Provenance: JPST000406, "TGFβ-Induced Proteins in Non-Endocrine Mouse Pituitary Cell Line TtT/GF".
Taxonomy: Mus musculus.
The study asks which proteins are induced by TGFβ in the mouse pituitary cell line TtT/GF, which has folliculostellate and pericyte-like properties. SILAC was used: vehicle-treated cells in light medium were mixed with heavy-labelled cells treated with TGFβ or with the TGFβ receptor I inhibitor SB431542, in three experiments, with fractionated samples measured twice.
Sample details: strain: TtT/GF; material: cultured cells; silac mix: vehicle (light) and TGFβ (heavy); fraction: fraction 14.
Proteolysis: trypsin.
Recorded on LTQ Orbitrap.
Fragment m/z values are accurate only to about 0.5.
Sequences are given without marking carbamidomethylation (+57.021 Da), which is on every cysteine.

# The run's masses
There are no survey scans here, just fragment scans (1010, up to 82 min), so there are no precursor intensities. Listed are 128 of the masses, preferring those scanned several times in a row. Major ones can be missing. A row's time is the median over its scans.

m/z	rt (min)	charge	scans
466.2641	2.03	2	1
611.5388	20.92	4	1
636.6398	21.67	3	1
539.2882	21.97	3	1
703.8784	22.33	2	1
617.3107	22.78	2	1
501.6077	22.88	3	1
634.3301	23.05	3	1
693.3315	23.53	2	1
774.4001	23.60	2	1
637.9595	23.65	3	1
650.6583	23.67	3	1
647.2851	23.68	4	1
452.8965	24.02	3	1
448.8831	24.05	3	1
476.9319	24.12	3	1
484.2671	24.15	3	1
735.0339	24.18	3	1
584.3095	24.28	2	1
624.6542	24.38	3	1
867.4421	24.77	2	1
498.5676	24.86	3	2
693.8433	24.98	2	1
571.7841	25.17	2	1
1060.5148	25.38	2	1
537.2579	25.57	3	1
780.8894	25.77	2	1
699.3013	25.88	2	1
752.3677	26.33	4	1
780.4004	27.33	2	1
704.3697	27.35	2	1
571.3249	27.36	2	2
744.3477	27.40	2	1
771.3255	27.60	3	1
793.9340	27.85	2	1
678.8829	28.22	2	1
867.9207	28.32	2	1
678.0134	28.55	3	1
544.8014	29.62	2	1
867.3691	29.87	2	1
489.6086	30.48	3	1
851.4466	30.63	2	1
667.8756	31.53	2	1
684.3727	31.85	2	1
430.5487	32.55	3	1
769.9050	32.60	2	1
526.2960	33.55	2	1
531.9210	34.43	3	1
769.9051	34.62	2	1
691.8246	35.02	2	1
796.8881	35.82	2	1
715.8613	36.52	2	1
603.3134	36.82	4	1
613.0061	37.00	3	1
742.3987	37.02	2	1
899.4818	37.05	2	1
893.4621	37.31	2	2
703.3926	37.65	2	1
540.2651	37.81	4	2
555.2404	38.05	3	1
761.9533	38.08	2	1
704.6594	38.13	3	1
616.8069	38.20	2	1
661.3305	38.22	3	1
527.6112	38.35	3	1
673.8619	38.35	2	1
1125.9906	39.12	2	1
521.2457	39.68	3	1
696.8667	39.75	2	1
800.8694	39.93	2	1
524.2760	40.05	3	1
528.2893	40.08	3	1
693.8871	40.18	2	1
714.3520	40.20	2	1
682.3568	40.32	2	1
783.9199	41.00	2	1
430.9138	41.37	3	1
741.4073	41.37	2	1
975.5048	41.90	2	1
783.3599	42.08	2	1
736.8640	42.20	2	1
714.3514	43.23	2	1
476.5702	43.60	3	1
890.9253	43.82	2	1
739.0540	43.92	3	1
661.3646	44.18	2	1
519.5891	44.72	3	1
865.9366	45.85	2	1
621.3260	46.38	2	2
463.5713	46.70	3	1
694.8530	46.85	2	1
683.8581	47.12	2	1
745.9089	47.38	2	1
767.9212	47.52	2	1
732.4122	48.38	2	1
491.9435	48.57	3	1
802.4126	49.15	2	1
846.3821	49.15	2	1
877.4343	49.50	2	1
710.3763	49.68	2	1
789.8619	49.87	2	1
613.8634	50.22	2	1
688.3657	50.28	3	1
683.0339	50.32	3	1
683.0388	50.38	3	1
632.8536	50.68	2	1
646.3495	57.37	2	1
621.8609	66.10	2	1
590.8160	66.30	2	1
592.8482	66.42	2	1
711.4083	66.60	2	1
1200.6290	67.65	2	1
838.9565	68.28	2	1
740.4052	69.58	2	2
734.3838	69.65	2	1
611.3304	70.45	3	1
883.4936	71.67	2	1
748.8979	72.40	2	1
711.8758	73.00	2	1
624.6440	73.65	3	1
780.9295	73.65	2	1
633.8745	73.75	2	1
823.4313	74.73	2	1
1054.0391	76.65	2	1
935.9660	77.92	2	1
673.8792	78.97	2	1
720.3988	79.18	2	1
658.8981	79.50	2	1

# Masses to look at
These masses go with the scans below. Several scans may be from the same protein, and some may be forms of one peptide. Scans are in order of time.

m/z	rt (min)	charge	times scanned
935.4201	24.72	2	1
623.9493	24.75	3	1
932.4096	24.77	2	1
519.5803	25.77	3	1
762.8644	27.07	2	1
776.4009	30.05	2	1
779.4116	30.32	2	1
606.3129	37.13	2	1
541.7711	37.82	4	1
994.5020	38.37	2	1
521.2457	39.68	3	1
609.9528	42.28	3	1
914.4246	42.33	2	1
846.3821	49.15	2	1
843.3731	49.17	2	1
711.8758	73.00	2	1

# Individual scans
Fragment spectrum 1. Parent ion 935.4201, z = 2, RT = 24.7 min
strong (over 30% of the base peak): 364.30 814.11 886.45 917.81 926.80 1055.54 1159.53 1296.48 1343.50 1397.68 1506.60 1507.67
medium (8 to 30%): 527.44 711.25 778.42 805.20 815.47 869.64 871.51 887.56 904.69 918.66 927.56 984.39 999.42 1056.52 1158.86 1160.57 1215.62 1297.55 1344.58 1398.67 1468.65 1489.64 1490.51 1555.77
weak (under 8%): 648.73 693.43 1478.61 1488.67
Assignment: NEASATHCIACQYPNK(+6) (99%)
From: E3 SUMO-protein ligase RanBP2 (Ranbp2, Q9ERU9)
Labelled peaks: y3 364.30 | y4 527.44 | y10^2+ 648.73 | b7-H2O 693.43 | b7 711.25 | y13^2+ 778.42 | y14^2+ 814.11 | y6 815.47 | b8 871.51 | y7 886.45 | y7 M+1 887.56 | p-H2O^2+ 926.80 | b9 984.39 | y8 999.42 | b10 1055.54 | b10 M+1 1056.52 | y9 1159.53 | y9 M+1 1160.57 | b11 1215.62 | y10 1296.48 | y10 M+1 1297.55 | b12 1343.50 | b12 M+1 1344.58 | y11 1397.68 | y11 M+1 1398.67 | y12 1468.65 | a13 1478.61 | b13-H2O 1488.67 | b13-NH3 1489.64 | b13-NH3 M+1 1490.51 | b13 1506.60 | b13 M+1 1507.67 | y13 1555.77

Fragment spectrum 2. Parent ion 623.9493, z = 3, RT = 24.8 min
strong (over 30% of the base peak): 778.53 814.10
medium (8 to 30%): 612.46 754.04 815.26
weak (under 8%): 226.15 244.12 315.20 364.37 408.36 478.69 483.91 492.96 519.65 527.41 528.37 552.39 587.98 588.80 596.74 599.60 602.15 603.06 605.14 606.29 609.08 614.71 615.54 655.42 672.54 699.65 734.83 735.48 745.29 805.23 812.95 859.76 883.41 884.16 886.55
Same neutral mass as scan 1, in a different charge state and at about the same time. Recurring here: that scan's y3, y4, y7, y13^2+ and y14^2+.
Assignment: NEASATHCIACQYPNK(+6) (99%)
From: E3 SUMO-protein ligase RanBP2 (Ranbp2, Q9ERU9)
Labelled peaks: b2-H2O 226.15 | b2 244.12 | b3 315.20 | y3 364.37 | b9^2+ 492.96 | y4 527.41 | b10^2+ 528.37 | y5 655.42 | b12^2+ 672.54 | b13^2+ 754.04 | y13^2+ 778.53 | y14^2+ 814.10 | y7 886.55

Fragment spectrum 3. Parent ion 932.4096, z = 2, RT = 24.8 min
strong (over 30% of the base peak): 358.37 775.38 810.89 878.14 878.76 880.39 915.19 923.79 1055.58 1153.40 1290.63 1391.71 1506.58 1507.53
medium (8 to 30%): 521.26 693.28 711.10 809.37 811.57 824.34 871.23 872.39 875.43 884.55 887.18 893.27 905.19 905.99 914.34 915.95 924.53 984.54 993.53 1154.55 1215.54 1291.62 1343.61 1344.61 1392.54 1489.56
Compared with scan 1, the neutral mass is about 6.02 Da lighter. Shared peaks include scan 1's b7, b8, b9, b10, b11, b12 and b13. Shifted by that mass: scan 1's y3 to 358.37, y4 to 521.26, y6 to 809.37, y7 to 880.39, y8 to 993.53.
Assignment: NEASATHCIACQYPNK (99%)
From: E3 SUMO-protein ligase RanBP2 (Ranbp2, Q9ERU9)
Labelled peaks: y3 358.37 | y4 521.26 | b7-H2O 693.28 | b7 711.10 | y13^2+ 775.38 | y6 809.37 | y14^2+ 810.89 | b8 871.23 | y15^2+ 875.43 | y7 880.39 | p-H2O^2+ 923.79 | b9 984.54 | y8 993.53 | b10 1055.58 | y9 1153.40 | y9 M+1 1154.55 | b11 1215.54 | y10 1290.63 | y10 M+1 1291.62 | b12 1343.61 | b12 M+1 1344.61 | y11 1391.71 | y11 M+1 1392.54 | b13-NH3 1489.56 | b13 1506.58 | b13 M+1 1507.53

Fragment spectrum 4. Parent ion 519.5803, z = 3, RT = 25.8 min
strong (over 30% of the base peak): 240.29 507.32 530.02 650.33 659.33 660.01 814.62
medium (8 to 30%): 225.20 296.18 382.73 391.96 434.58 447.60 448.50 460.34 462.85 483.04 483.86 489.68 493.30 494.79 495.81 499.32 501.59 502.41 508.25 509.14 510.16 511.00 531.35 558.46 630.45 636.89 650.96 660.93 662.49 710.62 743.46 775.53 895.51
Assignment: HFIHSCLYGSDSK(+6) (99%)
From: U3 small nucleolar RNA-associated protein NOL7 (Nol7, Q9D7Z3)
Labelled peaks: y2 240.29 | b6-H2O^2+ 382.73 | b6^2+ 391.96 | b7^2+ 448.50 | y5 499.32 | a4 507.32 | b8^2+ 530.02 | b9^2+ 558.46 | y11^2+ 636.89 | b11-H2O^2+ 650.33 | b11^2+ 659.33 | y6 662.49 | y12^2+ 710.62 | y7 775.53 | b7 895.51

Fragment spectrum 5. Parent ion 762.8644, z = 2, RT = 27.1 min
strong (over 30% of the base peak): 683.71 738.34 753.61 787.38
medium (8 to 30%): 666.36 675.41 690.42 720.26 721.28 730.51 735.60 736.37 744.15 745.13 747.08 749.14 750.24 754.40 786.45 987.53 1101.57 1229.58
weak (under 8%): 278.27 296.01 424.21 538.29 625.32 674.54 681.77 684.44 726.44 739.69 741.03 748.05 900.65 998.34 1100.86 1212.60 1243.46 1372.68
Assignment: SAHQNSLPYNMEK(+6) (99%)
From: Transport and Golgi organization protein 1 homolog (Mia3, Q8BI84)
Labelled peaks: b3-H2O 278.27 | b4 424.21 | b5 538.29 | b6 625.32 | y11^2+ 683.71 | y5 690.42 | b7-H2O 720.26 | b7-H2O M+1 721.28 | b7 738.34 | p-H2O^2+ 753.61 | y6 787.38 | y7 900.65 | y8 987.53 | y9 1101.57 | y10-NH3 1212.60 | y10 1229.58 | b11 1243.46 | b12 1372.68

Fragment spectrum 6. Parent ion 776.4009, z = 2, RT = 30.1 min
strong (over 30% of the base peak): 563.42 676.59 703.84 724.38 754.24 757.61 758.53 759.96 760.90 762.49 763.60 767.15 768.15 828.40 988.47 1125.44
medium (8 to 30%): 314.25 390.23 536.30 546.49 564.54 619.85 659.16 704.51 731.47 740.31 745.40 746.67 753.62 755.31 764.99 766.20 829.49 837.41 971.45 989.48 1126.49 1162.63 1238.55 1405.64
Assignment: TVLIHCPNNINEK (99%)
From: Poly(A) RNA polymerase, mitochondrial (Mtpap, Q9D0D3)
Labelled peaks: b3 314.25 | y3 390.23 | a5 536.30 | b5-H2O 546.49 | y9^2+ 563.42 | y10^2+ 619.85 | y11^2+ 676.59 | b6 724.38 | y6 731.47 | p-H2O^2+ 767.15 | y7 828.40 | y7 M+1 829.49 | y8-NH3 971.45 | y8 988.47 | y8 M+1 989.48 | y9 1125.44 | y9 M+1 1126.49 | b10 1162.63 | y10 1238.55 | b12 1405.64

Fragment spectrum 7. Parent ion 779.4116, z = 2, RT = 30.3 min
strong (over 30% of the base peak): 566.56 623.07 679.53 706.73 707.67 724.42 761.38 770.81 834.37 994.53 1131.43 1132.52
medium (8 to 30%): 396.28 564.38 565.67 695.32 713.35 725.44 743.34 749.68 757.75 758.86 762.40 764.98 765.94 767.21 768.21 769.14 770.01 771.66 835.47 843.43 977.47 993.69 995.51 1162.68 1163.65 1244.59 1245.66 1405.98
Against scan 6, this peptide measures about 6.02 Da heavier. Shared peaks include scan 6's b6 and b10. Shifted by that mass, divided by the ion's charge: that scan's y3 to 396.28, y7 to 834.37, y8 to 994.53, y9 to 1131.43, y9^2+ to 566.56.
Assignment: TVLIHCPNNINEK(+6) (99%)
From: Poly(A) RNA polymerase, mitochondrial (Mtpap, Q9D0D3)
Labelled peaks: y3 396.28 | b5 564.38 | y9^2+ 566.56 | y10^2+ 623.07 | y11^2+ 679.53 | b6 724.42 | b6 M+1 725.44 | p-H2O^2+ 770.81 | y7 834.37 | y7 M+1 835.47 | y8-NH3 977.47 | y8 994.53 | y8 M+1 995.51 | y9 1131.43 | y9 M+1 1132.52 | b10 1162.68 | b10 M+1 1163.65 | y10 1244.59 | y10 M+1 1245.66

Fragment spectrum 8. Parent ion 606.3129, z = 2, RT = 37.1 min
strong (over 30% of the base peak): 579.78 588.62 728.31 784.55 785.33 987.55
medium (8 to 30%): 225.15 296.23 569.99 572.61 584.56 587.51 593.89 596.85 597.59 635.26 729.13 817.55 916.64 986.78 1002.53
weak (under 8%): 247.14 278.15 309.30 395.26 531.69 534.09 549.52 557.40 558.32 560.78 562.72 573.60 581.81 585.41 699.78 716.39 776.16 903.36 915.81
Assignment: SHAVTMFEVGK(+6) (99%)
From: Protein FAM91A1 (Fam91a1, Q3UVG3)
Labelled peaks: b2 225.15 | b3-H2O 278.15 | b3 296.23 | y3 309.30 | b4 395.26 | p-H2O^2+ 597.59 | y6 716.39 | y7 817.55 | b8 903.36 | y8 916.64 | y9 987.55 | b9 1002.53

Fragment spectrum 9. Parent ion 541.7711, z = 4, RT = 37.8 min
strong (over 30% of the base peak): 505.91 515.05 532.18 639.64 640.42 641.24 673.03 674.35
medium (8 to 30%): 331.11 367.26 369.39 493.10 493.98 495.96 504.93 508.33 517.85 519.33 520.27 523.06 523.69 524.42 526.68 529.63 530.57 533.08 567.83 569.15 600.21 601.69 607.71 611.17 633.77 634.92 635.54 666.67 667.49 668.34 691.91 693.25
Assignment: SGVTDHYALDDHHALHLTR(+6) (90%)
From: Methylcrotonoyl-CoA carboxylase beta chain, mitochondrial (Mccc2, Q3ULD5)
Labelled peaks: y4 532.18 | y16^3+ 641.24 | y11^2+ 667.49 | y17^3+ 674.35

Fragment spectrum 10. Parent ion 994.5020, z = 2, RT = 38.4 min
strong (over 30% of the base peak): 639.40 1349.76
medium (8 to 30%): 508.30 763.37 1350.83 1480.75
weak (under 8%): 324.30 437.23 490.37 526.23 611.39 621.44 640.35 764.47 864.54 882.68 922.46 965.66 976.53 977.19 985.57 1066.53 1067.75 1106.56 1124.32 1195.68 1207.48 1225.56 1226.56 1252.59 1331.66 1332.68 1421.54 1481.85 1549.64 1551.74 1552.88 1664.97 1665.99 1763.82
Assignment: SHVLAMPGETTTPVQGSNR(+6) (99%)
From: Zinc finger CCCH-type antiviral protein 1 (Zc3hav1, Q3UPF5)
Labelled peaks: b3 324.30 | b4 437.23 | b5-H2O 490.37 | b5 508.30 | a6 611.39 | b6-H2O 621.44 | b6 639.40 | b6 M+1 640.35 | y7 763.37 | y7 M+1 764.47 | y8 864.54 | y17^2+ 882.68 | b9 922.46 | y9 965.66 | y10 1066.53 | b11-H2O 1106.56 | b12-H2O 1207.48 | b12 1225.56 | b12 M+1 1226.56 | y12 1252.59 | y13-H2O 1331.66 | y13 1349.76 | y13 M+1 1350.83 | y14 1480.75 | y14 M+1 1481.85 | b15 1549.64 | y15 1551.74 | y15 M+1 1552.88 | y16 1664.97 | y16 M+1 1665.99

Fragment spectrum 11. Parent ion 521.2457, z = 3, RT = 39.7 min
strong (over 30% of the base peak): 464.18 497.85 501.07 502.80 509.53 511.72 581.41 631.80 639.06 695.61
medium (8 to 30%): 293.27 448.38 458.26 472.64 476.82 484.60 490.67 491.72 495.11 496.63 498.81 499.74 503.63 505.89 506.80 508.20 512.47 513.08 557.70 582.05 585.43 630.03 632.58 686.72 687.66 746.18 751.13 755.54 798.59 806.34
Assignment: ATLDHFYEHCIR (99%)
From: Inositol 1,4,5-trisphosphate receptor-interacting protein (Itprip, Q3TNL8)
Labelled peaks: y4^2+ or y6^3+ 293.27 | y3 448.38 | y10^3+ 464.18 | y11^3+ 497.85 | y7^2+ 513.08 | b9^2+ 557.70 | y8^2+ 581.41 | y4 585.43 | y9^2+ 639.06 | y10^2+ 695.61 | y11^2+ 746.18

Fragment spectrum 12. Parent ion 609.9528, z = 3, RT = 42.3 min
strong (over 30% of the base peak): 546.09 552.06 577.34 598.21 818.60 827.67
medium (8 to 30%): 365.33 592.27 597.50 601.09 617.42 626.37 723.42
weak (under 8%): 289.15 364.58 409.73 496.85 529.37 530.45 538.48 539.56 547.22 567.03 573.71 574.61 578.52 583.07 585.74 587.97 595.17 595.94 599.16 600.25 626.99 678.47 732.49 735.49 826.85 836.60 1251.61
Assignment: SSPCIHYFTGTPDPSR(+6) (90%)
From: Secernin-1 (Scrn1, Q9CZC8)
Labelled peaks: y5^2+ 289.15 | y3 365.33 | b8^2+ 496.85 | b9-H2O^2+ 538.48 | y14^3+ 552.06 | y5 577.34 | y5 M+1 578.52 | b11-H2O^2+ 617.42 | b11^2+ 626.37 | y6 678.47 | b13-H2O^2+ 723.42 | b13^2+ 732.49 | y7 735.49 | y14-H2O^2+ 818.60 | y14^2+ 827.67 | y8 836.60 | b11 1251.61

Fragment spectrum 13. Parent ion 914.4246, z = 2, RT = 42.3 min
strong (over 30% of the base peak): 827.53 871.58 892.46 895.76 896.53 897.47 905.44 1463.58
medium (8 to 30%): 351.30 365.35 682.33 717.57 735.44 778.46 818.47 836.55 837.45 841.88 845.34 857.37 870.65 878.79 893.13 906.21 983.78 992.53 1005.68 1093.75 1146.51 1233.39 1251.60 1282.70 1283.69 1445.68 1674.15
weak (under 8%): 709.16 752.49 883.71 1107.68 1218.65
Same neutral mass as scan 12, in a different charge state and at about the same time. Recurring here: that scan's b11, y3, y7 and y8.
Assignment: SSPCIHYFTGTPDPSR(+6) (99%)
From: Secernin-1 (Scrn1, Q9CZC8)
Labelled peaks: y3 365.35 | b6 682.33 | y7 735.44 | y8-H2O or y14-H2O^2+ 818.47 | y14^2+ or b7-H2O 827.53 | y8 836.55 | b7 845.34 | p-H2O^2+ 905.44 | y9 983.78 | b8 992.53 | b9 1093.75 | y10 1146.51 | b11-H2O 1233.39 | b11 1251.60 | y11 1283.69 | b13-H2O 1445.68 | b13 1463.58

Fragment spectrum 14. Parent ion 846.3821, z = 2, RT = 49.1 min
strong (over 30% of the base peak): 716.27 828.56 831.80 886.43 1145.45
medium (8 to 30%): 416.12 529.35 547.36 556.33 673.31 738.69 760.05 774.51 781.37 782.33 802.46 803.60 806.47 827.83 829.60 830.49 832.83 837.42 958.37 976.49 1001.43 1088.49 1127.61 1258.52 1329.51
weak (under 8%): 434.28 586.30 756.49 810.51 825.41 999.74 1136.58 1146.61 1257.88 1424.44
Assignment: GSAFAIGSDGLCCQSR(+6) (99%)
From: ATP-dependent RNA helicase DDX1 (Ddx1, Q91VR5)
Labelled peaks: b5-H2O 416.12 | b5 434.28 | b6-H2O 529.35 | b6 547.36 | y4 556.33 | b7-H2O 586.30 | b8-H2O 673.31 | y5 716.27 | y14^2+ 774.51 | b9 806.47 | p-H2O^2+ 837.42 | y7 886.43 | b11 976.49 | y8 1001.43 | y9 1088.49 | b12 1136.58 | y10 1145.45 | y10 M+1 1146.61 | y11 1258.52 | y12 1329.51 | b14 1424.44

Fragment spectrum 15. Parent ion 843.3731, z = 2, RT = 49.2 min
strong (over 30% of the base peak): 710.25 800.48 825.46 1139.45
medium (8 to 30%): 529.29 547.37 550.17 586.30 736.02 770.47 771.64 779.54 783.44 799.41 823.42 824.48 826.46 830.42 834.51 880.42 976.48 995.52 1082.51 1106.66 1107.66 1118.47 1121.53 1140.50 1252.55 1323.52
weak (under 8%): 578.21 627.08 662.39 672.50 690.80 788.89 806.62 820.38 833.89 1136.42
Against scan 14, the neutral mass is about 6.02 Da lighter. Recurring here: that scan's b6, b11 and b12. Shifted by that mass: scan 14's y4 to 550.17, y5 to 710.25, y7 to 880.42, y8 to 995.52, y9 to 1082.51.
Assignment: GSAFAIGSDGLCCQSR (99%)
From: ATP-dependent RNA helicase DDX1 (Ddx1, Q91VR5)
Labelled peaks: b6-H2O 529.29 | b6 547.37 | y4 550.17 | b7-H2O 586.30 | y11^2+ 627.08 | y12^2+ 662.39 | y5 710.25 | y13^2+ 736.02 | y14^2+ 771.64 | y6 823.42 | p-H2O^2+ 834.51 | y7 880.42 | b11 976.48 | y8 995.52 | y9 1082.51 | b12-H2O 1118.47 | y10-H2O 1121.53 | b12 1136.42 | y10 1139.45 | y10 M+1 1140.50 | y11 1252.55 | y12 1323.52

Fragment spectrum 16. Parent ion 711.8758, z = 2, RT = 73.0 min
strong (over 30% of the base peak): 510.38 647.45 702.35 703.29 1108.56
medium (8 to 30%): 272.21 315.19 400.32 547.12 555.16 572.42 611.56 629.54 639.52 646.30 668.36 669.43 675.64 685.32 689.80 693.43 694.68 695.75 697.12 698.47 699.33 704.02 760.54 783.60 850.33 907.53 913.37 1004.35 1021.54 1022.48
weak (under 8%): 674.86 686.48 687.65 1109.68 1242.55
Assignment: NSISNFLHSLER(+6) (99%)
From: Acetyl-CoA carboxylase 1 (Acaca, Q5SWU9)
Labelled peaks: b3 315.19 | y4 510.38 | y9^2+ 555.16 | y10^2+ 611.56 | b6-NH3 646.30 | y5 647.45 | p-H2O^2+ 703.29 | y6 760.54 | y7 907.53 | b8 913.37 | y8 1021.54 | y9 1108.56 | y9 M+1 1109.68 | b11 1242.55

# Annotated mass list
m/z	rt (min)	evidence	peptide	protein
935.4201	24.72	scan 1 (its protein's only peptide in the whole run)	NEASATHCIACQYPNK(+6)	Ranbp2 (rests on one peptide)
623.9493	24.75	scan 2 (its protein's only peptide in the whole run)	NEASATHCIACQYPNK(+6)	Ranbp2 (rests on one peptide)
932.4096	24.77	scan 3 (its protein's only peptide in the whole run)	NEASATHCIACQYPNK	Ranbp2 (rests on one peptide)
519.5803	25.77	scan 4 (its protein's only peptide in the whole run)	HFIHSCLYGSDSK(+6)	Nol7 (rests on one peptide)
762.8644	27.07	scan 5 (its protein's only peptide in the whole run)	SAHQNSLPYNMEK(+6)	Mia3 (rests on one peptide)
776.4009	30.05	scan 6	TVLIHCPNNINEK	Mtpap
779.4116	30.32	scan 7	TVLIHCPNNINEK(+6)	Mtpap
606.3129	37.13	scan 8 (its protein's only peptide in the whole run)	SHAVTMFEVGK(+6)	Fam91a1 (rests on one peptide)
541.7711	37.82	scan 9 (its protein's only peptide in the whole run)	SGVTDHYALDDHHALHLTR(+6)	Mccc2 (rests on one peptide)
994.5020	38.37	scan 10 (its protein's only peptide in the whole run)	SHVLAMPGETTTPVQGSNR(+6)	Zc3hav1 (rests on one peptide)
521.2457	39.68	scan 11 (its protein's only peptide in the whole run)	ATLDHFYEHCIR	Itprip (rests on one peptide)
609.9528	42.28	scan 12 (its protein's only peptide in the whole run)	SSPCIHYFTGTPDPSR(+6)	Scrn1 (rests on one peptide)
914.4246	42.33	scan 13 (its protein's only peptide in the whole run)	SSPCIHYFTGTPDPSR(+6)	Scrn1 (rests on one peptide)
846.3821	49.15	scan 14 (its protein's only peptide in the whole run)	GSAFAIGSDGLCCQSR(+6)	Ddx1 (rests on one peptide)
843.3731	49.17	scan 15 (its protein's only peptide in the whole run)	GSAFAIGSDGLCCQSR	Ddx1 (rests on one peptide)
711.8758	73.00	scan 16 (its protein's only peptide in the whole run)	NSISNFLHSLER(+6)	Acaca (rests on one peptide)